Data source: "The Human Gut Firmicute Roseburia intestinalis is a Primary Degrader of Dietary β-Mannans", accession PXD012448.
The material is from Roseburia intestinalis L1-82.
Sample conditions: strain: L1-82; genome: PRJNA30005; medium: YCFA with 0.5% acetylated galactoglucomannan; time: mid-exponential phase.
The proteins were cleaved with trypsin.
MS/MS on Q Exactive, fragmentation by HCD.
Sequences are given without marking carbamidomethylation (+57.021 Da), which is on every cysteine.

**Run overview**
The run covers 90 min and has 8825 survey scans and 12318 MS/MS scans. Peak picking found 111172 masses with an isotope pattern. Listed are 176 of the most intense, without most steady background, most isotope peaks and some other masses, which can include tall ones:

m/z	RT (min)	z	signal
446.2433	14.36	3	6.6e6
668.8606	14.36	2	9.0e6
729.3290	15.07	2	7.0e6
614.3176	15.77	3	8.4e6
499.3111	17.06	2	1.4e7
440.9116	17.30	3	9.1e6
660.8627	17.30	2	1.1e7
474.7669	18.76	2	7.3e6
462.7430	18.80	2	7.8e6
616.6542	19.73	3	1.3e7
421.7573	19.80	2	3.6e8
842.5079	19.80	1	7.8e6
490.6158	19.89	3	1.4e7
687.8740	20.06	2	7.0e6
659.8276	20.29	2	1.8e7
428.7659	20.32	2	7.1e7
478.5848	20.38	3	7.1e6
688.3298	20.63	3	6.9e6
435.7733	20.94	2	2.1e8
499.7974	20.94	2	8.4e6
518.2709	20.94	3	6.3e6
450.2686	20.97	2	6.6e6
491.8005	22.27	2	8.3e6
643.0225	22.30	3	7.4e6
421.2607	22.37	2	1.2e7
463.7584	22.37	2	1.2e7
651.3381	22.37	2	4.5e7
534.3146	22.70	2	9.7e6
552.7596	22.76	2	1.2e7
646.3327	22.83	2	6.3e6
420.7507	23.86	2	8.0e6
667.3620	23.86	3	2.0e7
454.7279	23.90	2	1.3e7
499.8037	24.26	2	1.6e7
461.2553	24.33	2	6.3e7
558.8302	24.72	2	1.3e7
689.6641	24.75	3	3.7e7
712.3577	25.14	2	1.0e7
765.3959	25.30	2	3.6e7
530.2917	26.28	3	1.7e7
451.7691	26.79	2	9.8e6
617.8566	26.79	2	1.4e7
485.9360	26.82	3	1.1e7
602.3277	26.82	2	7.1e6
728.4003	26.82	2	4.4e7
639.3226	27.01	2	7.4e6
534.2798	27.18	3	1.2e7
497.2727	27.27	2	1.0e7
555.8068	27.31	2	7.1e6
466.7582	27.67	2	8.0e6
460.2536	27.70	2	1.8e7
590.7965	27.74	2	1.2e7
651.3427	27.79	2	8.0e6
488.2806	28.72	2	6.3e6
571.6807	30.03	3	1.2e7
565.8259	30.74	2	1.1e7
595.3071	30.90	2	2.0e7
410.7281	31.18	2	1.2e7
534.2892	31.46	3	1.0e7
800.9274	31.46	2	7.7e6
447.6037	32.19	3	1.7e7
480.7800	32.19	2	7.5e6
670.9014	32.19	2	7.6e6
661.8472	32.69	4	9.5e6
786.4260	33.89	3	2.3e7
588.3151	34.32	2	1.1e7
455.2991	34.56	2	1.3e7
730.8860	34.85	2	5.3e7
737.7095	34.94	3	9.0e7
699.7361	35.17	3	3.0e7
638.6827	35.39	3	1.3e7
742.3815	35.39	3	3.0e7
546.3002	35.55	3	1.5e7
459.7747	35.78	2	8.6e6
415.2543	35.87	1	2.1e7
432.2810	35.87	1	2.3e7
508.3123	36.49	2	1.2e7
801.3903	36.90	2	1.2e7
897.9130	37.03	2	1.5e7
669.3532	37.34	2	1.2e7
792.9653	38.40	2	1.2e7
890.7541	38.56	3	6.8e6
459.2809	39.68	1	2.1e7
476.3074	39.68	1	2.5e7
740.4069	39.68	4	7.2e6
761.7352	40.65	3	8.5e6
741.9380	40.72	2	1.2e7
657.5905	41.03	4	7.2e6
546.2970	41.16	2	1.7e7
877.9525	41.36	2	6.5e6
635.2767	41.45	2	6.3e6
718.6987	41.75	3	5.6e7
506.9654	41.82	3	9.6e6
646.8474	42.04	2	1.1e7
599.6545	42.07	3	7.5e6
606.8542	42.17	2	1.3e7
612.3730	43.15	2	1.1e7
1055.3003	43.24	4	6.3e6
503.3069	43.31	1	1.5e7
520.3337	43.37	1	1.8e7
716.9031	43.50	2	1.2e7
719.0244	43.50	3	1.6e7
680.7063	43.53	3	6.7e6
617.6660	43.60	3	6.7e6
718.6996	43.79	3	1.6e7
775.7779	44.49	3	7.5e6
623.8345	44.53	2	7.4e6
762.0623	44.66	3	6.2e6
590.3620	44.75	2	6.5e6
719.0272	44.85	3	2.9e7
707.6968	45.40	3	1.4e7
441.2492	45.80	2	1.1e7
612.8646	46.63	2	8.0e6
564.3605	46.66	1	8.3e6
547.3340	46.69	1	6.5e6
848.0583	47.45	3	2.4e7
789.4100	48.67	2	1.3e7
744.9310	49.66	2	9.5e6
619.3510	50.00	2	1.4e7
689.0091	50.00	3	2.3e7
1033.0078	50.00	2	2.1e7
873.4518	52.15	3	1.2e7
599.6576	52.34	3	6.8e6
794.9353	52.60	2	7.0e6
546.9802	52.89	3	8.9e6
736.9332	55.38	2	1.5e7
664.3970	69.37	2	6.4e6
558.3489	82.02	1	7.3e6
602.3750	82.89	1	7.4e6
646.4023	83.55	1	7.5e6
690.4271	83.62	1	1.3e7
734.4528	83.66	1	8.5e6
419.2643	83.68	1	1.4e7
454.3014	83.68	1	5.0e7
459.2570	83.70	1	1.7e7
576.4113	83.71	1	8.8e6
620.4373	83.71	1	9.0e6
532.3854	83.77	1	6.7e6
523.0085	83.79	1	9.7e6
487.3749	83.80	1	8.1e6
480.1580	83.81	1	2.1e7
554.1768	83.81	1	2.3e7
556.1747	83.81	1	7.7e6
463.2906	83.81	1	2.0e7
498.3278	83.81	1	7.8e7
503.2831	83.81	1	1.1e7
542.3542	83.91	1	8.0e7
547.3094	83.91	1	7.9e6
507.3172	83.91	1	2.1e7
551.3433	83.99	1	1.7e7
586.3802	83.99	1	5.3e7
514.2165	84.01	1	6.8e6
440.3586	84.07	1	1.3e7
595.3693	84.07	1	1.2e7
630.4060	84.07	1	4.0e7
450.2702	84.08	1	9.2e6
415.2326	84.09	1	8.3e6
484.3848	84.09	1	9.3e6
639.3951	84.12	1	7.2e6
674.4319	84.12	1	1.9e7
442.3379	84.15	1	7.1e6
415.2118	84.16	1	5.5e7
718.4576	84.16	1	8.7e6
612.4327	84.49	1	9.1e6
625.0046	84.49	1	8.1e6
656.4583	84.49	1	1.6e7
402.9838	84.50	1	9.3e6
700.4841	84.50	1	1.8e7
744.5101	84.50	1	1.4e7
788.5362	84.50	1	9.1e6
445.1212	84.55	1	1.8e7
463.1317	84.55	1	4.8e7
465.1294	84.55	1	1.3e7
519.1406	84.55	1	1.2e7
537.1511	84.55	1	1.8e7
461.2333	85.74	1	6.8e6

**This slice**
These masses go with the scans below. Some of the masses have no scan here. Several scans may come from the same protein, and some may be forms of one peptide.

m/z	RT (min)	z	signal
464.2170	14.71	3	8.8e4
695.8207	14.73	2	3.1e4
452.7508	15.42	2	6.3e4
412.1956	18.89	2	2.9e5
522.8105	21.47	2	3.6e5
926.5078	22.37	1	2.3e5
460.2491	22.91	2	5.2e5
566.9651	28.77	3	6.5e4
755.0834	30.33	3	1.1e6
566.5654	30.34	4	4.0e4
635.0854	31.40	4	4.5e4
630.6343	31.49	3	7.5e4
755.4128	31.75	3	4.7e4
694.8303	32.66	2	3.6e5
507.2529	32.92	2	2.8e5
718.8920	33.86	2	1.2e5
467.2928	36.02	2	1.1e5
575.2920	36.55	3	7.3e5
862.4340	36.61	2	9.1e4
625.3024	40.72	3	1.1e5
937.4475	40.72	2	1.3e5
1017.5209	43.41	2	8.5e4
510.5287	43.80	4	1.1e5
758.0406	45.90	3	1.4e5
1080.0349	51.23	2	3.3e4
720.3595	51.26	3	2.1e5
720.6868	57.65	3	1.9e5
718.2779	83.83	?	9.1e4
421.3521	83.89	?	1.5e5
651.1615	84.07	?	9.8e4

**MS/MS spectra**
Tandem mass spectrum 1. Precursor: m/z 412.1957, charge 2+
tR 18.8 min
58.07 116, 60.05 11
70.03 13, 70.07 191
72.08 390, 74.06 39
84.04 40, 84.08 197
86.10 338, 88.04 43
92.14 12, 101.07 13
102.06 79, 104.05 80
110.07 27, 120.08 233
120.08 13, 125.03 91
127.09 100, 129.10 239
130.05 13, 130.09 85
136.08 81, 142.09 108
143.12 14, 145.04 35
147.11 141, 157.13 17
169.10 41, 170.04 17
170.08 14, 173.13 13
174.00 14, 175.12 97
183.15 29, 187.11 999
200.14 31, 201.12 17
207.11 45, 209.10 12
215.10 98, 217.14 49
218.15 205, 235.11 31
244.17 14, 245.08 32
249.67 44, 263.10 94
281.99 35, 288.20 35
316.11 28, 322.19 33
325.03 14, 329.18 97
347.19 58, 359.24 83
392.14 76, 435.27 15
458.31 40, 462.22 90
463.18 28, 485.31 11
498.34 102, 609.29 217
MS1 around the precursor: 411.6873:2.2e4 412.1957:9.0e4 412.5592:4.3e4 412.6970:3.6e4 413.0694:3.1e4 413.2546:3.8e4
Fragment matches: 187.11 -> a2; 72.08 -> immonium V; 129.10 -> y1-H2O; 120.08 -> immonium F; 609.29 -> y5; 218.15 -> y2; 84.08 -> immonium K-NH3; 147.11 -> y1; 215.10 -> b2; 329.18 -> y3-H2O; 263.10 -> internal FD; 462.22 -> y4; 130.09 -> y1-NH3; 102.06 -> immonium E; 392.14 -> internal FDE; 347.19 -> y3; 88.04 -> a1; 84.04 -> immonium E-H2O; 245.08 -> internal DE; 235.11 -> internal FD-CO; 200.14 -> y2-H2O; 463.18 -> internal FDEA; 316.11 -> internal DEA; 201.12 -> y2-NH3
Possible sequences: {"DVFDEAK": "very high"}
Protein: Glucokinase (ROSINTL182_06685, C7G9V5)

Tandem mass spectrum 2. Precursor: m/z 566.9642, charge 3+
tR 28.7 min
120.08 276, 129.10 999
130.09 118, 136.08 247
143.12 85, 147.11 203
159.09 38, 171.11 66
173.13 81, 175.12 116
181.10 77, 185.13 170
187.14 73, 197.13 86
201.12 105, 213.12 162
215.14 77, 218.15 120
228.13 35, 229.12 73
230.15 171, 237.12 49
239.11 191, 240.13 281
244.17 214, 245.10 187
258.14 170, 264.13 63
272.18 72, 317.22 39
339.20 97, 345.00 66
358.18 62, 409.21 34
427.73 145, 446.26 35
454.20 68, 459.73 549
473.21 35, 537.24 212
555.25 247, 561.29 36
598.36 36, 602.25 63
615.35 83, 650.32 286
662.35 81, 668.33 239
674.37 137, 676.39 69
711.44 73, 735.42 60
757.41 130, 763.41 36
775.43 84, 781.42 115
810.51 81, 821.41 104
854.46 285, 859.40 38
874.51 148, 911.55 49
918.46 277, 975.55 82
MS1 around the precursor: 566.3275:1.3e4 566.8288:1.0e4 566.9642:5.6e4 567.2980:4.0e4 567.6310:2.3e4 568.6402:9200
Fragment matches: 129.10 -> y1-H2O; 459.73 -> y8++; 650.32 -> b6-H2O; 854.46 -> y8-CH4SO; 918.46 -> y8; 555.25 -> b5; 668.33 -> b6; 537.24 -> b5-H2O; 147.11 -> y1; 239.11 -> b2; 427.73 -> y8-CH4SO++; 674.37 -> y6; 757.41 -> y7-CH4SO; 218.15 -> y2; 130.09 -> y1-NH3; 781.42 -> b7; 201.12 -> y2-NH3; 821.41 -> y7; 454.20 -> b4; 602.25 -> internal PM(+15.99)LDE; 358.18 -> internal LPM(+15.99); 317.22 -> y3; 763.41 -> b7-H2O; 561.29 -> y5; 473.21 -> internal PM(+15.99)LD; 446.26 -> y4
Possible sequences: {"THSQTLLPM(+15.99)LDEVAK": "very high"}
Protein: Universal bacterial protein YeaZ (yeaZ, C7GF42)

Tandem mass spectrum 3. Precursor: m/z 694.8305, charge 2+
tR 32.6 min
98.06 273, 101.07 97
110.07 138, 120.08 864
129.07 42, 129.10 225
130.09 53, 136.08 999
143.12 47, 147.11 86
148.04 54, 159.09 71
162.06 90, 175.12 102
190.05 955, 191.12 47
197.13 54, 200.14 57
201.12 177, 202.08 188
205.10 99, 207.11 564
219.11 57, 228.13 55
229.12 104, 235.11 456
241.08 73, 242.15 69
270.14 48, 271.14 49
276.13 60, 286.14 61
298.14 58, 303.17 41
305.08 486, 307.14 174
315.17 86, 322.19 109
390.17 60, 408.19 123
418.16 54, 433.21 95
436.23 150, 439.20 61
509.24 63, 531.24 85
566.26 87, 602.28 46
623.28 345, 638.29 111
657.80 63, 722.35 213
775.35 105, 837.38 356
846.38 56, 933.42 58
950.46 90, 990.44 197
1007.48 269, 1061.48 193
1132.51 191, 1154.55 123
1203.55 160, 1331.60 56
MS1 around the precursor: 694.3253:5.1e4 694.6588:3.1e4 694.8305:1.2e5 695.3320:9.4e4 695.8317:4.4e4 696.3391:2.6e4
Fragment matches: 136.08 -> immonium Y; 120.08 -> immonium F; 207.11 -> a2; 235.11 -> b2; 837.38 -> y8; 623.28 -> y6; 1007.48 -> y10; 129.10 -> y1-H2O; 722.35 -> y7; 201.12 -> internal ID-CO; 307.14 -> y2; 408.19 -> y3; 1154.55 -> y11; 229.12 -> internal ID; 205.10 -> internal FG; 433.21 -> internal FGID; 950.46 -> y9; 566.26 -> y5; 315.17 -> internal VGGT; 147.11 -> y1; 509.24 -> y4; 439.20 -> b4; 286.14 -> internal GID; 276.13 -> internal AFG; 219.11 -> internal AF; 130.09 -> y1-NH3; 191.12 -> internal AF-CO
Possible sequences: {"YAFGIDVGGTTCK": "very high"}
Protein: Glucokinase (ROSINTL182_06685, C7G9V5)

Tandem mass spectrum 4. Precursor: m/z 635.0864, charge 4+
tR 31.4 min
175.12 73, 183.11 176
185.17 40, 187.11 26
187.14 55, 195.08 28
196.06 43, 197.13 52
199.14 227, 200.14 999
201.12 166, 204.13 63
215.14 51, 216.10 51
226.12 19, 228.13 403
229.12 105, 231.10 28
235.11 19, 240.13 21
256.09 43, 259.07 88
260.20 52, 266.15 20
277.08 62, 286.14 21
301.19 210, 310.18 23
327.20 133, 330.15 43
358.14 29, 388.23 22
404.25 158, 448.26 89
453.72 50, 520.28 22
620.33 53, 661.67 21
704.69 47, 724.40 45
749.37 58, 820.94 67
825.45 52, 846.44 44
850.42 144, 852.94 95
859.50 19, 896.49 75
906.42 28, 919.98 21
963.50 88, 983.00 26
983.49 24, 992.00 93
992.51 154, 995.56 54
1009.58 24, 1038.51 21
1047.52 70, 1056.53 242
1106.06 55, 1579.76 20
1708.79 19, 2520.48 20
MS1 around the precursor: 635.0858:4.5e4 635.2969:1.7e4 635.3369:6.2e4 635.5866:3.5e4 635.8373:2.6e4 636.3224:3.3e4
Fragment matches: 200.14 -> a2; 228.13 -> b2; 1056.53 -> y19++; 199.14 -> internal VV; 183.11 -> internal SI-H2O; 201.12 -> internal SI; 404.25 -> y4; 992.51 -> y18++ 13C; 850.42 -> y8; 327.20 -> b3; 229.12 -> internal VE; 992.00 -> y18++; 963.50 -> y9; 1047.52 -> y19-H2O++; 749.37 -> y7; 187.14 -> internal TI-CO; 1106.06 -> y20++; 620.33 -> y6; 197.13 -> internal TI-H2O; 260.20 -> y2; 215.14 -> internal TI; 704.69 -> y19+++; 846.44 -> b8; 231.10 -> internal TE; 983.00 -> y18-H2O++; 983.49 -> y18-NH3++; 310.18 -> b3-NH3; 661.67 -> y18+++; 919.98 -> y16++; 286.14 -> internal VEG; 235.11 -> internal SF
Possible sequences: {"NIVVEGSFTIRDDKLTETDGSIK": "very high"}
Protein: Fibronectin type III domain protein (ROSINTL182_08501, C7GEZ8)

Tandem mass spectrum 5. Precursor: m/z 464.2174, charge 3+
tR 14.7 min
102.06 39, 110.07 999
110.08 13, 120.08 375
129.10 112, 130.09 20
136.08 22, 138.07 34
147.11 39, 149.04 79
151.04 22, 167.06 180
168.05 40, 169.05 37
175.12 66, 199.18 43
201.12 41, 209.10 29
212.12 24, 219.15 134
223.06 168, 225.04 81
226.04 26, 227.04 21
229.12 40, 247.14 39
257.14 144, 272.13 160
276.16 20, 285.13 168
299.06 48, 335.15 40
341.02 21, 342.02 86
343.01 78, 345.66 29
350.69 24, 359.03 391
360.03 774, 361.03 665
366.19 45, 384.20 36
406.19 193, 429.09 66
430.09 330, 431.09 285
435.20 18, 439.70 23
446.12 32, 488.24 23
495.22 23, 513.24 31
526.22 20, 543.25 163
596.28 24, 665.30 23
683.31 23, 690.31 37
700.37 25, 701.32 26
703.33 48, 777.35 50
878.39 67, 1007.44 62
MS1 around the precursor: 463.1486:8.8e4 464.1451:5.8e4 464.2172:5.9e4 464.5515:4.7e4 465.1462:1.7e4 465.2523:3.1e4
Fragment matches: 110.07 -> immonium H; 120.08 -> immonium F; 406.19 -> y3; 285.13 -> b2; 543.25 -> y4; 272.13 -> y4++; 257.14 -> a2; 878.39 -> y7; 175.12 -> y1; 1007.44 -> y8; 777.35 -> y6; 366.19 -> b3-H2O; 335.15 -> y2; 102.06 -> immonium E; 690.31 -> y5; 384.20 -> b3; 513.24 -> b4; 345.66 -> y5++; 701.32 -> b6; 596.28 -> b5-H2O; 439.70 -> y7++; 495.22 -> y8-H2O++; 683.31 -> b6-H2O; 526.22 -> y4-NH3
Possible sequences: {"HFVETSFHACR": "very high"}
Protein: Glucokinase (ROSINTL182_06685, C7G9V5)

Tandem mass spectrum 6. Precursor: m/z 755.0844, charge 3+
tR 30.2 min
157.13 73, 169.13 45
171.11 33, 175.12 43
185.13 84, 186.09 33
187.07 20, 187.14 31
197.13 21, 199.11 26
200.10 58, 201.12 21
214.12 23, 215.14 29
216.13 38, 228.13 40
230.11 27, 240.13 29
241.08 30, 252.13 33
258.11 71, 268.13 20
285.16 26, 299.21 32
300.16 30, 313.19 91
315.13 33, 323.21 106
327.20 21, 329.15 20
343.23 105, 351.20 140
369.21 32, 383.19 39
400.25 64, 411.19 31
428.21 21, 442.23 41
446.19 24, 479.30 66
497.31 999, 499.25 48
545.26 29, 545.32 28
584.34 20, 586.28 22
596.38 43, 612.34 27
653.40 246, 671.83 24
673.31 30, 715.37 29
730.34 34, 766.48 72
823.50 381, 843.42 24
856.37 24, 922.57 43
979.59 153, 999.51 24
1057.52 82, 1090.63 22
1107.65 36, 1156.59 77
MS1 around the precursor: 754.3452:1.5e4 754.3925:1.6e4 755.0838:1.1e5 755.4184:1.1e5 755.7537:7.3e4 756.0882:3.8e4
Fragment matches: 497.31 -> y5; 823.50 -> y9; 653.40 -> y7; 979.59 -> y11; 351.20 -> internal VPGP; 343.23 -> y3; 313.19 -> b3; 185.13 -> b2; 1057.52 -> b10; 1156.59 -> b11; 157.13 -> a2; 766.48 -> y8; 258.11 -> internal QE; 400.25 -> y4; 200.10 -> internal AQ; 499.25 -> b5; 169.13 -> internal VP-CO; 596.38 -> y6; 922.57 -> y10; 442.23 -> b4; 228.13 -> internal VQ; 216.13 -> internal SK; 1107.65 -> y12; 315.13 -> internal QEG; 171.11 -> internal GI; 186.09 -> internal QG; 252.13 -> internal PGP; 300.16 -> internal EGI; 230.11 -> internal QE-CO; 612.34 -> b6; 285.16 -> internal VQG; 446.19 -> internal SKDD; 214.12 -> internal GVG; 1090.63 -> y12-NH3; 197.13 -> internal VP; 327.20 -> y7++; 428.21 -> internal QEGI; 201.12 -> internal IS; 187.07 -> internal EG; 329.15 -> internal AQE; 584.34 -> a6
Possible sequences: {"LAQEGISKDDVQGVGIGVPGPVK": "very high"}
Protein: Glucokinase (ROSINTL182_06685, C7G9V5)

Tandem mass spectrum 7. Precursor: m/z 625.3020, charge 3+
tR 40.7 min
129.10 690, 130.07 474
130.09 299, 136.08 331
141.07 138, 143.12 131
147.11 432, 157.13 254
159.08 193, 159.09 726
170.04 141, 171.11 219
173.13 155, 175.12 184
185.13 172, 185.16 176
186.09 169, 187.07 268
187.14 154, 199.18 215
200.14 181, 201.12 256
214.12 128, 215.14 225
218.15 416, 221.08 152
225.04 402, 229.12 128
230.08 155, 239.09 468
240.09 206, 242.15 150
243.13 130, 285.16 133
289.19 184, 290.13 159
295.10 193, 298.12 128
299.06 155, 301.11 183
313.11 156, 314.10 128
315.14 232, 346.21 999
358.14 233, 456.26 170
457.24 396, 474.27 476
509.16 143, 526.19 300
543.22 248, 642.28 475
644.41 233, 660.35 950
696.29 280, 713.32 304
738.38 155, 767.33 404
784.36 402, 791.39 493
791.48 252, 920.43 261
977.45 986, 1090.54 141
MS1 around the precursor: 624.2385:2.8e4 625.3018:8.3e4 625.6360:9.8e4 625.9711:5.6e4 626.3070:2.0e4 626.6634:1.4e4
Fragment matches: 346.21 -> y4; 977.45 -> y9; 660.35 -> y6; 159.09 -> immonium W; 129.10 -> y1-H2O; 791.39 -> y7; 474.27 -> y5; 642.28 -> b7; 147.11 -> y1; 218.15 -> y2; 767.33 -> b9-NH3; 784.36 -> b9; 457.24 -> y5-NH3; 713.32 -> b8; 526.19 -> b6-NH3; 130.09 -> y1-NH3; 696.29 -> b8-NH3; 187.07 -> internal DA; 920.43 -> y8; 201.12 -> y2-NH3; 157.13 -> internal AL-CO; 543.22 -> b6; 358.14 -> b4; 315.14 -> internal WQ; 171.11 -> internal VA; 159.08 -> internal DA-CO; 289.19 -> y3; 301.11 -> internal NDA; 200.14 -> y2-H2O; 185.13 -> internal AL; 186.09 -> internal AN; 230.08 -> internal ND; 242.15 -> internal VAA; 1090.54 -> y10; 285.16 -> internal ANV; 143.12 -> internal VA-CO; 214.12 -> internal NV
Possible sequences: {"AGNDANVAALGEMWQGAAK": "very high"}
Protein: Glucokinase (ROSINTL182_06685, C7G9V5)

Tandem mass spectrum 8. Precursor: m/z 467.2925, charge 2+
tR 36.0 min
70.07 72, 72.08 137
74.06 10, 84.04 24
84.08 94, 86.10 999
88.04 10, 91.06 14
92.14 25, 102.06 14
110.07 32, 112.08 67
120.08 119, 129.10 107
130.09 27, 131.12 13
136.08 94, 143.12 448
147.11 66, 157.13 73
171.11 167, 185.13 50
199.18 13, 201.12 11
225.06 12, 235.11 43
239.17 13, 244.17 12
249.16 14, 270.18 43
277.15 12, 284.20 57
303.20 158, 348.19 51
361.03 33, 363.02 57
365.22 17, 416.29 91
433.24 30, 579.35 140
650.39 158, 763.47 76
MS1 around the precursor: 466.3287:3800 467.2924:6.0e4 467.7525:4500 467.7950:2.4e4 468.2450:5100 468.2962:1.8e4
Fragment matches: 86.10 -> immonium L/I; 143.12 -> a2; 171.11 -> b2; 650.39 -> y5; 120.08 -> immonium F; 129.10 -> y1-H2O; 84.08 -> immonium K-NH3; 763.47 -> y6; 147.11 -> y1; 284.20 -> b3; 130.09 -> y1-NH3; 277.15 -> y2-NH3; 88.04 -> immonium D
Possible sequences: {"GLLIKDFK": "very low"}
Protein: ABC-2 transporter permease (RIL182_00104, C7GAQ8), if the peptide is right

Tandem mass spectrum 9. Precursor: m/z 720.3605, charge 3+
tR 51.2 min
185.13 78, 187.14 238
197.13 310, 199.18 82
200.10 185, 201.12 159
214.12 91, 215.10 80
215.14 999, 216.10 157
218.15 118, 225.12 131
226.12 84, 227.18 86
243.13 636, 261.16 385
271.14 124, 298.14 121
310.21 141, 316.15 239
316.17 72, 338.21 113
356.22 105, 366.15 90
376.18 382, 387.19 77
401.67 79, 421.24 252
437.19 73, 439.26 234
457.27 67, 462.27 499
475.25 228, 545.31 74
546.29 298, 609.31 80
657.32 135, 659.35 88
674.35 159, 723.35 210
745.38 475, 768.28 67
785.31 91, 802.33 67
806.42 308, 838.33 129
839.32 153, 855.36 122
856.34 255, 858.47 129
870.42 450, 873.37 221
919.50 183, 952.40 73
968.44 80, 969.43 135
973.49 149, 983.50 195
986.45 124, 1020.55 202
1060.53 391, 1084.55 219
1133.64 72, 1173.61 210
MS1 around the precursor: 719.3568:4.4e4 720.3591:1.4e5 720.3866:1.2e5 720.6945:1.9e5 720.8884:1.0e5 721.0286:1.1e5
Fragment matches: 745.38 -> y7; 1060.53 -> y10; 261.16 -> y2; 376.18 -> y3; 546.29 -> y5; 856.34 -> b9-NH3; 316.15 -> internal LSD; 475.25 -> y4; 873.37 -> b9; 1173.61 -> y11; 200.10 -> internal GAA; 674.35 -> y6; 216.10 -> b2; 973.49 -> y9; 657.32 -> y6-NH3; 969.43 -> b10-NH3; 858.47 -> y8; 271.14 -> internal AQA; 986.45 -> b10; 855.36 -> b9-H2O; 298.14 -> internal LSD-H2O; 785.31 -> b8-NH3; 968.44 -> b10-H2O; 387.19 -> internal SDIA; 802.33 -> b8
Possible sequences: {"TNTENNGAAILSDIAQAVDNK": "very high"}
Protein: Glucokinase (ROSINTL182_06685, C7G9V5)
Further peaks fit a co-eluting peptide: ELLTLFNM(+15.99)PFAK (2+), giving 218.15 -> y2; 243.13 -> b2; 356.22 -> b3; 457.27 -> b4; 462.27 -> y4; 609.31 -> y5; 723.35 -> y6; 870.42 -> y7; 983.50 -> y8; 1084.55 -> y9

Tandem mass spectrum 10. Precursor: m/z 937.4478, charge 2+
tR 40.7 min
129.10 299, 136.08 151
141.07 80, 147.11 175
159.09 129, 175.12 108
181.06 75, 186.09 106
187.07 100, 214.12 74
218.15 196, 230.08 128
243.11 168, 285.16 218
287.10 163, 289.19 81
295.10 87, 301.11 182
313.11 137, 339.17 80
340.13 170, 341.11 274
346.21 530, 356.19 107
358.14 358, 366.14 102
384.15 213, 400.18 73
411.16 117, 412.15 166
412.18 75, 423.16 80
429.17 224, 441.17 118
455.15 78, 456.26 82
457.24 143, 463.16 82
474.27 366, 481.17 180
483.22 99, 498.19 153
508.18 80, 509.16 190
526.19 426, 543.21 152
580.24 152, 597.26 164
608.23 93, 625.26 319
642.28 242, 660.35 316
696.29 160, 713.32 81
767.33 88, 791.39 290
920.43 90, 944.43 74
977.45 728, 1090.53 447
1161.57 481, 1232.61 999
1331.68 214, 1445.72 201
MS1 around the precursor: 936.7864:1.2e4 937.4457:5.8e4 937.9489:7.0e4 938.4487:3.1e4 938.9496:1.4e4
The same neutral mass as scan 7, in a different charge state and at about the same time. The peaks in common include that scan's y3, y4, y5, y6, y7, y8, y9 and y10.
Fragment matches: 1232.61 -> y12; 977.45 -> y9; 346.21 -> y4; 1161.57 -> y11; 1090.53 -> y10; 526.19 -> b6-NH3; 474.27 -> y5; 358.14 -> b4; 625.26 -> b7-NH3; 660.35 -> y6; 129.10 -> y1-H2O; 791.39 -> y7; 341.11 -> b4-NH3; 642.28 -> b7; 429.17 -> b5; 285.16 -> internal ANV; 1331.68 -> y13; 1445.72 -> y14; 218.15 -> y2; 301.11 -> internal NDA; 147.11 -> y1; 340.13 -> b4-H2O; 243.11 -> b3; 412.15 -> b5-NH3; 287.10 -> internal GND; 696.29 -> b8-NH3; 543.21 -> b6; 457.24 -> y5-NH3; 159.09 -> immonium W; 230.08 -> internal ND; 411.16 -> b5-H2O; 356.19 -> internal ANVA; 186.09 -> internal AN; 187.07 -> internal DA; 920.43 -> y8; 767.33 -> b9-NH3; 713.32 -> b8; 289.19 -> y3; 214.12 -> internal NV; 400.18 -> internal DANV
Possible sequences: {"AGNDANVAALGEMWQGAAK": "very high"}
Protein: Glucokinase (ROSINTL182_06685, C7G9V5)

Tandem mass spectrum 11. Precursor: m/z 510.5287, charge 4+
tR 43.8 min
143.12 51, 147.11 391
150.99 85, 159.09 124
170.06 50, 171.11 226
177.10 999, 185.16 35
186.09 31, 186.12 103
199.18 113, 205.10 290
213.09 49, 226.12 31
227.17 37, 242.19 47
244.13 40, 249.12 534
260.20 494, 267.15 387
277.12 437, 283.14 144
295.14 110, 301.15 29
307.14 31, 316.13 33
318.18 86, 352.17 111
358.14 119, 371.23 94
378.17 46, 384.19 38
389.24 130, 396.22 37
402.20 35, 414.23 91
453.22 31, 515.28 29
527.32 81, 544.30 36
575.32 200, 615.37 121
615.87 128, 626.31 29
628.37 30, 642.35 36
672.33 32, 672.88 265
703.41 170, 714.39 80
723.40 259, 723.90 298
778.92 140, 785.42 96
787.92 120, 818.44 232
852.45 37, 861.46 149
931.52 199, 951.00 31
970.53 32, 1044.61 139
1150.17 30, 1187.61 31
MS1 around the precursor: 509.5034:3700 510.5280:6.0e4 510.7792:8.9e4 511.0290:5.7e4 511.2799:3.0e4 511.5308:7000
Fragment matches: 177.10 -> internal GF-CO; 249.12 -> internal FE-CO; 260.20 -> y2; 277.12 -> internal FE; 147.11 -> y1; 267.15 -> internal FF-CO; 723.90 -> y12++ 13C; 205.10 -> internal GF; 672.88 -> y11++; 723.40 -> y12++; 818.44 -> y6; 171.11 -> b2; 575.32 -> y4; 931.52 -> y7; 703.41 -> y5; 861.46 -> y14++; 778.92 -> y13-H2O++; 1044.61 -> y8; 389.24 -> y3; 615.87 -> y10++ 13C; 159.09 -> immonium W; 615.37 -> y10++; 787.92 -> y13++; 199.18 -> internal LI-CO; 352.17 -> internal GFF; 295.14 -> internal FF; 186.12 -> internal GK; 371.23 -> y3-H2O; 414.23 -> internal N(+0.98)GKL; 318.18 -> b3; 714.39 -> y12-H2O++; 143.12 -> a2; 242.19 -> y2-H2O; 378.17 -> internal FET; 244.13 -> internal DK; 227.17 -> internal LI; 852.45 -> y14-H2O++; 402.20 -> internal TN(+0.98)GK; 316.13 -> internal WE; 301.15 -> internal N(+0.98)GK
Possible sequences: {"IGFFETN(+0.98)GKLIDKWEIK": "very high"}
Protein: Glucokinase (ROSINTL182_06685, C7G9V5)

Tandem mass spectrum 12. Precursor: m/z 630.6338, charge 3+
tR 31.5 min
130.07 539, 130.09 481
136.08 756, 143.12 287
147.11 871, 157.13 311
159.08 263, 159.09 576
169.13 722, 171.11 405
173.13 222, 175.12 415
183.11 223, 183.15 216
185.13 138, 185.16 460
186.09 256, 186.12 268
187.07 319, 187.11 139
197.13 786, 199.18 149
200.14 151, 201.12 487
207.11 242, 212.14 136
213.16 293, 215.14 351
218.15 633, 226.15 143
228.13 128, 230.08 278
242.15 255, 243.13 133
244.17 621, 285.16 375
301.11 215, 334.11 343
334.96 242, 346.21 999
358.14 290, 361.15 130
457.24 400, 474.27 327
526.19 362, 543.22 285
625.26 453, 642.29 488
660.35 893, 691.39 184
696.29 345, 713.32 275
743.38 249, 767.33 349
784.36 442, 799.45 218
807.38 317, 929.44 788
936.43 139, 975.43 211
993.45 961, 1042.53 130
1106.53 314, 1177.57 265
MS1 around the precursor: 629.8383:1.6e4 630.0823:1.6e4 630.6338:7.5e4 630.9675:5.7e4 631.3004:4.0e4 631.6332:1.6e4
Relative to scan 7, this peptide measures about 16.00 Da heavier. Recurring here: scan 7's b7, b8, b9, y1, y2, y4, y5 and y6. Shifted by that mass: scan 7's y7 to 807.38, y8 to 936.43, y9 to 993.45, y10 to 1106.53.
Fragment matches: 346.21 -> y4; 993.45 -> y9; 660.35 -> y6; 147.11 -> y1; 929.44 -> y9-CH4SO; 218.15 -> y2; 159.09 -> immonium W; 642.29 -> b7; 201.12 -> y2-NH3; 130.09 -> y1-NH3; 625.26 -> b7-NH3; 784.36 -> b9; 171.11 -> internal VA; 457.24 -> y5-NH3; 285.16 -> internal ANV; 526.19 -> b6-NH3; 767.33 -> b9-NH3; 696.29 -> b8-NH3; 334.11 -> internal GEM(+15.99); 474.27 -> y5; 187.07 -> internal DA; 807.38 -> y7; 1106.53 -> y10; 157.13 -> internal AL-CO; 358.14 -> b4; 143.12 -> internal VA-CO; 543.22 -> b6; 230.08 -> internal ND; 713.32 -> b8; 1177.57 -> y11; 159.08 -> internal DA-CO; 186.09 -> internal AN; 242.15 -> internal VAA; 743.38 -> y7-CH4SO; 301.11 -> internal NDA; 975.43 -> y9-H2O; 200.14 -> y2-H2O; 936.43 -> y8; 185.13 -> internal AL; 1042.53 -> y10-CH4SO
Possible sequences: {"AGNDANVAALGEM(+15.99)WQGAAK": "very high"}
Protein: Glucokinase (ROSINTL182_06685, C7G9V5)

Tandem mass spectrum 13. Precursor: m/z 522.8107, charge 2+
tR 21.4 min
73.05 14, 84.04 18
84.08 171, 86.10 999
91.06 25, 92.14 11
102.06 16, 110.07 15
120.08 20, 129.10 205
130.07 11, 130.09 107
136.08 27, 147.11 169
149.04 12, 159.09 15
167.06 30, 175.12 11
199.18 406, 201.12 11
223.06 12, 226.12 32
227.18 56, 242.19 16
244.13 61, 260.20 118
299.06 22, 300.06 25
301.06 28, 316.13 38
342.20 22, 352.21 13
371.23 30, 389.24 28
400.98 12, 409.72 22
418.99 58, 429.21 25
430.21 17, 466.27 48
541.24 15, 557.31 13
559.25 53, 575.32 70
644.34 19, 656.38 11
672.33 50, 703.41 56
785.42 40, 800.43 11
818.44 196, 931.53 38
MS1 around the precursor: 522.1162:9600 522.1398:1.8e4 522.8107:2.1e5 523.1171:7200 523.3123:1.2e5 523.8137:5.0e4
Relative to scan 11, the neutral mass is about 994.48 Da lighter. Recurring here: that scan's y1, y2, y3, y4, y5, y6 and y7.
Fragment matches: 86.10 -> immonium L/I; 199.18 -> a2; 129.10 -> y1-H2O; 818.44 -> y6; 84.08 -> immonium K-NH3; 147.11 -> y1; 260.20 -> y2; 130.09 -> y1-NH3; 575.32 -> y4; 244.13 -> internal DK; 703.41 -> y5; 227.18 -> b2; 559.25 -> internal DKWE; 466.27 -> y7++; 785.42 -> b6; 316.13 -> internal WE; 931.53 -> y7; 371.23 -> y3-H2O; 389.24 -> y3; 429.21 -> internal WEI; 342.20 -> b3; 409.72 -> y6++; 84.04 -> immonium E-H2O; 430.21 -> internal DKW; 102.06 -> immonium E; 242.19 -> y2-H2O; 159.09 -> immonium W; 352.21 -> y5++; 557.31 -> y4-H2O; 656.38 -> b5; 800.43 -> y6-H2O
Possible sequences: {"LIDKWEIK": "very high"}
Protein: Glucokinase (ROSINTL182_06685, C7G9V5)

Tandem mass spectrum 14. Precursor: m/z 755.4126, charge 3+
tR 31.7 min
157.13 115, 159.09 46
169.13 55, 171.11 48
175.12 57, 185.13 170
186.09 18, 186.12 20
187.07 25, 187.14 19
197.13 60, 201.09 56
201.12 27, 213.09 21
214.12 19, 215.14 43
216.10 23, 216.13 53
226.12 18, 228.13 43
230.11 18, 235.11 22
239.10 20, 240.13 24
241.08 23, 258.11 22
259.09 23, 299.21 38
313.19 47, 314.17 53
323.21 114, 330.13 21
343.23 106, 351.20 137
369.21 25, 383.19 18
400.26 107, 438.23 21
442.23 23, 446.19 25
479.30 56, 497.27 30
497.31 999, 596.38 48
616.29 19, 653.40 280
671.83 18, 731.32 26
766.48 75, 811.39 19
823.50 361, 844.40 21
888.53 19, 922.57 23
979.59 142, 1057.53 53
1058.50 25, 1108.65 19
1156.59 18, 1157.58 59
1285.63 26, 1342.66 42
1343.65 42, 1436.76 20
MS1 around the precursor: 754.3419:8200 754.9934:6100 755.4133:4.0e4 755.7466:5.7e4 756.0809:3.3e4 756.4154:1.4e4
Relative to scan 6, the neutral mass is about 0.98 Da heavier. The peaks in common include scan 6's y4, y5, y6, y7, y8, y9, y10 and y11.
Fragment matches: 497.31 -> y5; 823.50 -> y9; 653.40 -> y7; 185.13 -> b2; 979.59 -> y11; 351.20 -> internal VPGP; 157.13 -> a2; 400.26 -> y4; 343.23 -> y3; 766.48 -> y8; 197.13 -> internal VP; 169.13 -> internal VP-CO; 1057.53 -> b10; 216.13 -> internal SK; 596.38 -> y6; 171.11 -> internal GI; 313.19 -> b3; 228.13 -> internal GIG; 1342.66 -> b13; 1343.65 -> b13 13C; 201.12 -> internal IS; 1285.63 -> b12; 187.07 -> internal EG; 446.19 -> internal SKDD; 442.23 -> b4; 922.57 -> y10; 258.11 -> internal QE; 330.13 -> internal DDV; 214.12 -> internal GVG; 1156.59 -> b11; 230.11 -> internal QE-CO; 671.83 -> b13++
Possible sequences: {"LAQEGISKDDVQ(+0.98)GVGIGVPGPVK": "moderate", "LAQ(+0.98)EGISKDDVQGVGIGVPGPVK": "very low"}
Protein: Glucokinase (ROSINTL182_06685, C7G9V5)

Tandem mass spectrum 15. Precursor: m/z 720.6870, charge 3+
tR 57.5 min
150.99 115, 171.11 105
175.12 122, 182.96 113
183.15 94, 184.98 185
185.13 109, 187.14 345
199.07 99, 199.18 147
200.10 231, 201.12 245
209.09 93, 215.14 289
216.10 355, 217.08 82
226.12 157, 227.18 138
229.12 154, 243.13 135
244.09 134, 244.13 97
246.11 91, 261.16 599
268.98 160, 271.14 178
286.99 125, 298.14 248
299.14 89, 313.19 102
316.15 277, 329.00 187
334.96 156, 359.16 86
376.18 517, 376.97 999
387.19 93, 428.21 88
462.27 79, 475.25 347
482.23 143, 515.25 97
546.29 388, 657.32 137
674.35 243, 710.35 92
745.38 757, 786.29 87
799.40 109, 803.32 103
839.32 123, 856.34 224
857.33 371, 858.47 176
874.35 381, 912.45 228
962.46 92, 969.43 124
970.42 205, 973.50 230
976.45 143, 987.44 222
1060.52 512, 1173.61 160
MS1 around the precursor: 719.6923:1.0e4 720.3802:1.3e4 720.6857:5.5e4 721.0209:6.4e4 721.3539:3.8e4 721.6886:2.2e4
Compared with scan 9, this peptide measures about 0.98 Da heavier. Shared peaks include that scan's y4, y5, y6, y7, y8, y9, y10 and y11. Moved by the same mass: that scan's b8 to 803.32, b9 to 874.35, b10 to 987.44.
Fragment matches: 745.38 -> y7; 261.16 -> y2; 376.18 -> y3; 1060.52 -> y10; 546.29 -> y5; 874.35 -> b9; 857.33 -> b9-NH3; 216.10 -> b2; 475.25 -> y4; 316.15 -> internal LSD; 298.14 -> internal LSD-H2O; 201.12 -> internal LS; 674.35 -> y6; 200.10 -> internal AQ; 973.50 -> y9; 856.34 -> b9-H2O; 987.44 -> b10; 970.42 -> b10-NH3; 271.14 -> internal AQA; 858.47 -> y8; 1173.61 -> y11; 229.12 -> internal DI; 199.18 -> internal IL-CO; 227.18 -> internal IL; 657.32 -> y6-NH3; 244.09 -> internal EN; 969.43 -> b10-H2O; 185.13 -> internal AI; 171.11 -> internal AV; 803.32 -> b8; 313.19 -> internal IAQ; 199.07 -> b2-NH3; 244.13 -> y2-NH3; 387.19 -> internal SDIA; 299.14 -> b3-H2O; 428.21 -> internal DIAQ; 786.29 -> b8-NH3; 359.16 -> y3-NH3
Possible sequences: {"TNTENN(+0.98)GAAILSDIAQAVDNK": "moderate", "TNTEN(+0.98)NGAAILSDIAQAVDNK": "very low"}
Protein: Glucokinase (ROSINTL182_06685, C7G9V5)

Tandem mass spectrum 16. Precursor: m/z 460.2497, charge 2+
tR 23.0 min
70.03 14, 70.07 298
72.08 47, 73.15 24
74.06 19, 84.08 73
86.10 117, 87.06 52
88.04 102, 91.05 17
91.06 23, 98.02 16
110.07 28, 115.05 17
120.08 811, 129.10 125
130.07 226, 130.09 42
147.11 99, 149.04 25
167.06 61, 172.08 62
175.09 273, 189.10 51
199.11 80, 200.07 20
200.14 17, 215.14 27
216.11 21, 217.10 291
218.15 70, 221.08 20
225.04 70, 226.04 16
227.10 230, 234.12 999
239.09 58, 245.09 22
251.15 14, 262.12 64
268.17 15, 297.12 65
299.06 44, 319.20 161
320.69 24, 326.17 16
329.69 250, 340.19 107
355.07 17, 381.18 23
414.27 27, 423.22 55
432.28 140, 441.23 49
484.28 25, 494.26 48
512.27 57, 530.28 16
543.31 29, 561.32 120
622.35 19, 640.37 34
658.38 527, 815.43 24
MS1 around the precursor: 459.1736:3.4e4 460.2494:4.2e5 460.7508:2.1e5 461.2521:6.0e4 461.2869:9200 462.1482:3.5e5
Fragment matches: 234.12 -> a2; 120.08 -> immonium F; 658.38 -> y6; 70.07 -> immonium P; 329.69 -> y6++; 227.10 -> internal PE; 319.20 -> y3; 432.28 -> y4; 129.10 -> y1-H2O; 561.32 -> y5; 86.10 -> immonium L/I; 340.19 -> internal PEL; 147.11 -> y1; 199.11 -> internal PE-CO; 84.08 -> immonium K-NH3; 218.15 -> y2; 262.12 -> b2; 512.27 -> internal PELTA; 87.06 -> a1; 441.23 -> internal PELT; 130.09 -> y1-NH3; 640.37 -> y6-H2O; 543.31 -> y5-H2O; 414.27 -> y4-H2O; 215.14 -> internal LT; 320.69 -> y6-H2O++; 245.09 -> b2-NH3; 74.06 -> immonium T; 200.14 -> y2-H2O
Possible sequences: {"NFPELTAK": "very high"}
Protein: Glucokinase (ROSINTL182_06685, C7G9V5)

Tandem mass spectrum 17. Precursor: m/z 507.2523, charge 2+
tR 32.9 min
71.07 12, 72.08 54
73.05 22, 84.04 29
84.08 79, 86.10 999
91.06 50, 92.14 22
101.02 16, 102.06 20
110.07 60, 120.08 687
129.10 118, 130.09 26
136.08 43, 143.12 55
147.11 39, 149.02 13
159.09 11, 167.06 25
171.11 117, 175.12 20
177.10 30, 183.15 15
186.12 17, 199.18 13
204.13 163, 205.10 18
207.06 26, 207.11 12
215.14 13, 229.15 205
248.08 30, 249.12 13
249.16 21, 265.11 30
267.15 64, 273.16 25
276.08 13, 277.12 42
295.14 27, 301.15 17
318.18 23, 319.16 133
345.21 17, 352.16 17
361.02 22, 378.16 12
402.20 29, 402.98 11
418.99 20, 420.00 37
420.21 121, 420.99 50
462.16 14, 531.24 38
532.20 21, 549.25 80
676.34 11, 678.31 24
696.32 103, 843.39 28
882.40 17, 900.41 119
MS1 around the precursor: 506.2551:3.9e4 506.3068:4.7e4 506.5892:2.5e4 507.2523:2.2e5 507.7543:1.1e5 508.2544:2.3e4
Compared with scan 11, this peptide measures about 1025.60 Da lighter. The peaks in common include that scan's b2, b3 and y1.
Fragment matches: 86.10 -> immonium L/I; 120.08 -> immonium F; 204.13 -> y2; 319.16 -> y3; 420.21 -> y4; 900.41 -> y8; 129.10 -> y1-H2O; 171.11 -> b2; 696.32 -> y6; 549.25 -> y5; 84.08 -> immonium K-NH3; 267.15 -> internal FF-CO; 143.12 -> a2; 277.12 -> internal FE; 147.11 -> y1; 531.24 -> y5-H2O; 177.10 -> internal GF-CO; 84.04 -> immonium E-H2O; 402.20 -> y4-H2O; 843.39 -> y7; 295.14 -> internal FF; 130.09 -> y1-NH3; 678.31 -> y6-H2O; 318.18 -> b3; 102.06 -> immonium E; 205.10 -> internal GF; 186.12 -> y2-H2O; 882.40 -> y8-H2O; 352.16 -> internal GFF; 301.15 -> y3-H2O; 249.12 -> internal FE-CO; 378.16 -> internal FET
Possible sequences: {"IGFFETN(+0.98)GK": "very high"}
Protein: Glucokinase (ROSINTL182_06685, C7G9V5)

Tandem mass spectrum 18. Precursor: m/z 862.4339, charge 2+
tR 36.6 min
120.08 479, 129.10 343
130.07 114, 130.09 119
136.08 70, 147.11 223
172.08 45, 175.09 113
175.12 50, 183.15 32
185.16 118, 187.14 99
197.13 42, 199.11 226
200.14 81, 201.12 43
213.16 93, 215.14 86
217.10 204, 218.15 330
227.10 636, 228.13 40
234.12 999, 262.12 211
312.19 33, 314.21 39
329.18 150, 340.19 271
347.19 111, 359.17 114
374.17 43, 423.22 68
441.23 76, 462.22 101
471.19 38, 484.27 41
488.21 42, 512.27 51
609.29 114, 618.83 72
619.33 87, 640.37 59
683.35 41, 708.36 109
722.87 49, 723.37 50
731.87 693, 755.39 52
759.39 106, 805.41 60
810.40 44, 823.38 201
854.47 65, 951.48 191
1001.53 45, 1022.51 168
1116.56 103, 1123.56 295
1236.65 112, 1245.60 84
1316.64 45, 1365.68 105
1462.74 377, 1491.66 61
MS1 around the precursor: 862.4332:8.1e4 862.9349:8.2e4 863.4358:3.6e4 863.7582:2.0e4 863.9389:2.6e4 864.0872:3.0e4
Against scan 16, this peptide measures about 804.37 Da heavier. Shared peaks include that scan's b2, y1 and y2. Moved by the same mass, divided by the ion's charge: that scan's y3 to 1123.56 (y10 here), y4 to 1236.65 (y11 here), y5 to 1365.68 (y12 here), y6 to 1462.74 (y13 here), y6++ to 731.87 (y13++ here).
Fragment matches: 234.12 -> a2; 731.87 -> y13++; 227.10 -> internal PE; 120.08 -> immonium F; 1462.74 -> y13; 129.10 -> y1-H2O; 218.15 -> y2; 1123.56 -> y10; 340.19 -> internal PEL; 199.11 -> internal PE-CO; 147.11 -> y1; 262.12 -> b2; 823.38 -> y7; 951.48 -> y8; 1022.51 -> y9; 329.18 -> y3-H2O; 130.09 -> y1-NH3; 359.17 -> b3; 609.29 -> y5; 1236.65 -> y11; 347.19 -> y3; 708.36 -> y6; 1365.68 -> y12; 462.22 -> y4; 187.14 -> internal LT-CO; 619.33 -> y11++ 13C; 215.14 -> internal LT; 200.14 -> y2-H2O; 441.23 -> internal PELT; 618.83 -> y11++; 805.41 -> y14++; 640.37 -> internal PELTAK; 512.27 -> internal PELTA; 723.37 -> y13-H2O++ 13C; 722.87 -> y13-H2O++; 374.17 -> internal FPE; 201.12 -> y2-NH3; 488.21 -> b4; 197.13 -> internal LT-H2O; 683.35 -> y12++; 471.19 -> b4-NH3
Possible sequences: {"NFPELTAKDVFDEAK": "very high"}
Protein: Glucokinase (ROSINTL182_06685, C7G9V5)

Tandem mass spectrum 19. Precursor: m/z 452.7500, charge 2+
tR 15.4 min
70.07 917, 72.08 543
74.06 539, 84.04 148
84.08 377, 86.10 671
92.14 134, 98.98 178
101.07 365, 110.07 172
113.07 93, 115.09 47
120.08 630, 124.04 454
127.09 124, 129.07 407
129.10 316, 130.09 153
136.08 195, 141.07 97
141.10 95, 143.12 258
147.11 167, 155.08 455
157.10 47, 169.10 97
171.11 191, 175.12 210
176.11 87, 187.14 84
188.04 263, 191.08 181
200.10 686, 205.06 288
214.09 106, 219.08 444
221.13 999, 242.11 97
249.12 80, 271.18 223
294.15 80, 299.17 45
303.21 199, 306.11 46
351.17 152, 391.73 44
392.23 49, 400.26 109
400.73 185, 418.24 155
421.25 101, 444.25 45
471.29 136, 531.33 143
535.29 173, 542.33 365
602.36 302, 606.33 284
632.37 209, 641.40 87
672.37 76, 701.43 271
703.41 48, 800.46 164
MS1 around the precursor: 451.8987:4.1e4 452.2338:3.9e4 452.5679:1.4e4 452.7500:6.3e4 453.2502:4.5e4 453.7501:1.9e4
Fragment matches: 200.10 -> b3; 86.10 -> immonium L/I; 72.08 -> immonium V; 129.07 -> b2; 84.08 -> immonium K-NH3; 542.33 -> y6-CH4SO; 101.07 -> a2; 129.10 -> y1-H2O; 606.33 -> y6; 271.18 -> a4; 535.29 -> y5; 147.11 -> y1; 130.09 -> y1-NH3; 351.17 -> y3; 471.29 -> y5-CH4SO; 400.26 -> y4-CH4SO; 641.40 -> y7-CH4SO; 294.15 -> y2; 299.17 -> b4
Possible sequences: {"AGAVAALGM(+15.99)K": "very high"}
Protein: Universal bacterial protein YeaZ (yeaZ, C7GF42)
Further peaks fit a co-eluting peptide: TFM(+15.99)ASPATIDRK (3+), giving 249.12 -> b2; 303.21 -> y2; 418.24 -> y3; 531.33 -> y4; 632.37 -> y5; 703.41 -> y6; 800.46 -> y7

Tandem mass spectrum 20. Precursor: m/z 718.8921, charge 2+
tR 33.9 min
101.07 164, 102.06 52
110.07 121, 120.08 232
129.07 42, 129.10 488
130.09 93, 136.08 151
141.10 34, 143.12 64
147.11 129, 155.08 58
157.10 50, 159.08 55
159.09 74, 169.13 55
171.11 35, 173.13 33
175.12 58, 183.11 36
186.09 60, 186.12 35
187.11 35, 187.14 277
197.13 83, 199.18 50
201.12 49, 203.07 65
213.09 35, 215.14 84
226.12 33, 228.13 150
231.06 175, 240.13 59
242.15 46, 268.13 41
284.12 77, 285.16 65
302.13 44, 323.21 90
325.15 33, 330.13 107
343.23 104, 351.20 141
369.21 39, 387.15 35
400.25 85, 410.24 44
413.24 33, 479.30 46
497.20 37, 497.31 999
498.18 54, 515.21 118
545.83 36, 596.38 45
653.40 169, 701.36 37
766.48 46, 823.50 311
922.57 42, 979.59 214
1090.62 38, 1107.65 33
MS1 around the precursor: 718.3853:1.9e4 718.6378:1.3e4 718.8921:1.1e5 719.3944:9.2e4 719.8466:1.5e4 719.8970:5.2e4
Compared with scan 6, this peptide measures about 826.46 Da lighter. The peaks in common include that scan's y5, y6, y7, y8, y9, y10, y11 and y12. Moved by the same mass: that scan's b10 to 231.06 (b2 here), b11 to 330.13 (b3 here).
Fragment matches: 497.31 -> y5; 129.10 -> y1-H2O; 823.50 -> y9; 979.59 -> y11; 231.06 -> b2; 653.40 -> y7; 101.07 -> immonium Q; 228.13 -> internal VQ; 351.20 -> internal VPGP; 147.11 -> y1; 515.21 -> b5; 330.13 -> b3; 343.23 -> y3; 130.09 -> y1-NH3; 400.25 -> y4; 197.13 -> internal VP; 285.16 -> internal VQG; 203.07 -> a2; 143.12 -> internal GI-CO; 186.09 -> internal QG; 155.08 -> internal PG; 169.13 -> internal VP-CO; 498.18 -> b5-NH3; 157.10 -> internal GV; 766.48 -> y8; 596.38 -> y6; 302.13 -> a3; 922.57 -> y10; 1090.62 -> y12-NH3; 497.20 -> b5-H2O; 171.11 -> internal GI; 1107.65 -> y12
Possible sequences: {"DDVQGVGIGVPGPVK": "very high"}
Protein: Glucokinase (ROSINTL182_06685, C7G9V5)

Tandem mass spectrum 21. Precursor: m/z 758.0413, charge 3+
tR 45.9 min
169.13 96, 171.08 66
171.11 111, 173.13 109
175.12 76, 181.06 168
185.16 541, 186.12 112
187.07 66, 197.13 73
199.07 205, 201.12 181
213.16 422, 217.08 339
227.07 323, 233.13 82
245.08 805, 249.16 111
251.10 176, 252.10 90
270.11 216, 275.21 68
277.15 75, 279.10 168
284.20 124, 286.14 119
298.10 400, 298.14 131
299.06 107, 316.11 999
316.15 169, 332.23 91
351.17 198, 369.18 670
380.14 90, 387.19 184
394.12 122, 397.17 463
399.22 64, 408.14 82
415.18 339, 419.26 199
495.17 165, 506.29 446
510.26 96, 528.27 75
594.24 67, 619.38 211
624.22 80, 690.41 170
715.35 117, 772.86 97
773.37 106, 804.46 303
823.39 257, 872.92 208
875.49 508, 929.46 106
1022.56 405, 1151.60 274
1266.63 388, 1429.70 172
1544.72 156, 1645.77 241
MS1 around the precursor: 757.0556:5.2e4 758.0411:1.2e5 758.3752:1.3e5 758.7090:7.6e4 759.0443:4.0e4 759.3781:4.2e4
Fragment matches: 316.11 -> b3; 245.08 -> b2; 185.16 -> internal VI-CO; 875.49 -> y9; 397.17 -> b4-H2O; 506.29 -> y5; 213.16 -> internal VI; 1022.56 -> y10; 298.10 -> b3-H2O; 1266.63 -> y12; 217.08 -> a2; 415.18 -> b4; 227.07 -> b2-H2O; 804.46 -> y8; 1151.60 -> y11; 823.39 -> y15++; 1645.77 -> y15; 619.38 -> y6; 872.92 -> y16++; 419.26 -> y4; 387.19 -> a4; 201.12 -> internal VT; 251.10 -> internal DY-CO; 1429.70 -> y13; 690.41 -> y7; 316.15 -> internal VTD; 279.10 -> internal DY; 495.17 -> internal TDYD; 1544.72 -> y14; 298.14 -> internal VTD-H2O; 284.20 -> internal AVI; 394.12 -> internal DYD; 286.14 -> internal DAV; 715.35 -> y13++; 186.12 -> internal GK; 171.11 -> internal AV; 173.13 -> internal VT-CO; 773.37 -> y14++ 13C; 929.46 -> y17++; 772.86 -> y14++; 510.26 -> b5-H2O; 332.23 -> y3; 380.14 -> internal TDY; 408.14 -> internal YDE; 528.27 -> b5; 275.21 -> y2; 187.07 -> internal DA; 399.22 -> internal DAVI
Possible sequences: {"EDAVIVTDYDEFANALSSGKK": "very high"}
Protein: Fibronectin type III domain protein (ROSINTL182_08501, C7GEZ8)

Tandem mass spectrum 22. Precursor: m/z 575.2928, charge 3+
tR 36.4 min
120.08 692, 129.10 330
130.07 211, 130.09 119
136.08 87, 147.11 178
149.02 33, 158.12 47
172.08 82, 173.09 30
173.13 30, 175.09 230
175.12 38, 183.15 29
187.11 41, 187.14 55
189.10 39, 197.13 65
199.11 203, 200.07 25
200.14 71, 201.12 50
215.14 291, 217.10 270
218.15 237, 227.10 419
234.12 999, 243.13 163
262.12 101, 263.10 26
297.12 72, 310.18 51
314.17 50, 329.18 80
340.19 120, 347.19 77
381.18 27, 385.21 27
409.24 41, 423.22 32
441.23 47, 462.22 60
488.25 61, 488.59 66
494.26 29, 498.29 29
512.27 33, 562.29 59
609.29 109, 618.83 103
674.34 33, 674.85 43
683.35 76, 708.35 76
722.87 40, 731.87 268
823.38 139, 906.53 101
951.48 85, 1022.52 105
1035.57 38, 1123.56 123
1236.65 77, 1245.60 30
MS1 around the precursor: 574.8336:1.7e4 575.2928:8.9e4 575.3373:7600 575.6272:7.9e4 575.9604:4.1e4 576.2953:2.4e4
Same neutral mass as scan 18, at another charge and at about the same time. Shared peaks include scan 18's y7, y8, y9, y10, y11, y11++, y12++ and y13++.
Fragment matches: 234.12 -> a2; 120.08 -> immonium F; 227.10 -> internal PE; 129.10 -> y1-H2O; 215.14 -> internal LT; 731.87 -> y13++; 218.15 -> y2; 199.11 -> internal PE-CO; 147.11 -> y1; 243.13 -> internal EL; 823.38 -> y7; 1123.56 -> y10; 340.19 -> internal PEL; 130.09 -> y1-NH3; 609.29 -> y5; 1022.52 -> y9; 618.83 -> y11++; 262.12 -> b2; 951.48 -> y8; 329.18 -> y3-H2O; 347.19 -> y3; 1236.65 -> y11; 683.35 -> y12++; 708.35 -> y6; 200.14 -> y2-H2O; 488.59 -> y13+++ 13C; 197.13 -> internal LT-H2O; 488.25 -> y13+++; 462.22 -> y4; 562.29 -> y10++; 187.14 -> internal LT-CO; 201.12 -> y2-NH3; 441.23 -> internal PELT; 674.85 -> y12-H2O++ 13C; 722.87 -> y13-H2O++; 512.27 -> internal PELTA; 674.34 -> y12-H2O++; 173.09 -> internal TA; 263.10 -> internal FD
Possible sequences: {"NFPELTAKDVFDEAK": "very high"}
Protein: Glucokinase (ROSINTL182_06685, C7G9V5)

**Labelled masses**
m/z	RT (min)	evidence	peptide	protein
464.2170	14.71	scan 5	HFVETSFHACR	Glucokinase (C7G9V5)
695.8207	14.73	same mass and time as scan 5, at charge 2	HFVETSFHACR	Glucokinase (C7G9V5)
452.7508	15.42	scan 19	AGAVAALGM(+15.99)K	yeaZ
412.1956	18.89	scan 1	DVFDEAK	Glucokinase (C7G9V5)
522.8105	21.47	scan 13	LIDKWEIK	Glucokinase (C7G9V5)
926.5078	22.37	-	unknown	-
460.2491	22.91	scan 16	NFPELTAK	Glucokinase (C7G9V5)
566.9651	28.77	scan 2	THSQTLLPM(+15.99)LDEVAK	yeaZ
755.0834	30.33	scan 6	LAQEGISKDDVQGVGIGVPGPVK	Glucokinase (C7G9V5)
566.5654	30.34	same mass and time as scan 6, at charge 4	LAQEGISKDDVQGVGIGVPGPVK	Glucokinase (C7G9V5)
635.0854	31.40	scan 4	NIVVEGSFTIRDDKLTETDGSIK	Fibronectin type III domain protein (C7GEZ8)
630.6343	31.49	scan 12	AGNDANVAALGEM(+15.99)WQGAAK	Glucokinase (C7G9V5)
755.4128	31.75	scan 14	LAQEGISKDDVQ(+0.98)GVGIGVPGPVK (site uncertain)	Glucokinase (C7G9V5)
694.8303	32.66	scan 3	YAFGIDVGGTTCK	Glucokinase (C7G9V5)
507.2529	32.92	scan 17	IGFFETN(+0.98)GK	Glucokinase (C7G9V5)
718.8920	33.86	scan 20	DDVQGVGIGVPGPVK	Glucokinase (C7G9V5)
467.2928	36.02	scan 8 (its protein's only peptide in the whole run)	GLLIKDFK (only a guess)	ABC-2 transporter permease (C7GAQ8), if the peptide is right (rests on one peptide)
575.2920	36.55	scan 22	NFPELTAKDVFDEAK	Glucokinase (C7G9V5)
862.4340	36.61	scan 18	NFPELTAKDVFDEAK	Glucokinase (C7G9V5)
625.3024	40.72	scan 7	AGNDANVAALGEMWQGAAK	Glucokinase (C7G9V5)
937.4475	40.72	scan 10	AGNDANVAALGEMWQGAAK	Glucokinase (C7G9V5)
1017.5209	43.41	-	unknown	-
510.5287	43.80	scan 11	IGFFETN(+0.98)GKLIDKWEIK	Glucokinase (C7G9V5)
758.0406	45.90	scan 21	EDAVIVTDYDEFANALSSGKK	Fibronectin type III domain protein (C7GEZ8)
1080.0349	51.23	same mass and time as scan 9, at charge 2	TNTENNGAAILSDIAQAVDNK	Glucokinase (C7G9V5)
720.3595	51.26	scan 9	TNTENNGAAILSDIAQAVDNK	Glucokinase (C7G9V5)
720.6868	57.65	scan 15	TNTENN(+0.98)GAAILSDIAQAVDNK (site uncertain)	Glucokinase (C7G9V5)
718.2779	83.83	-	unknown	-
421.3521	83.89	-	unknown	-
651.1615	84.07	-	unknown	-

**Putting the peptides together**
- Scans 1, 3, 5, 6, 7, 9, 10, 11, 12, 13, 14, 15, 16, 17, 18, 20 and 22: 12 peptides of Glucokinase (ROSINTL182_06685, C7G9V5). These scans cover residues 23-96, 128-146, 230-244 and 297-307 of its 331 residues.
- Scans 2 and 19: 2 peptides of Universal bacterial protein YeaZ (yeaZ, C7GF42). These scans cover residues 38-52 and 196-205 of its 238 residues.
- Scans 4 and 21: 2 peptides of Fibronectin type III domain protein (ROSINTL182_08501, C7GEZ8). These scans cover residues 74-117 of its 1011 residues.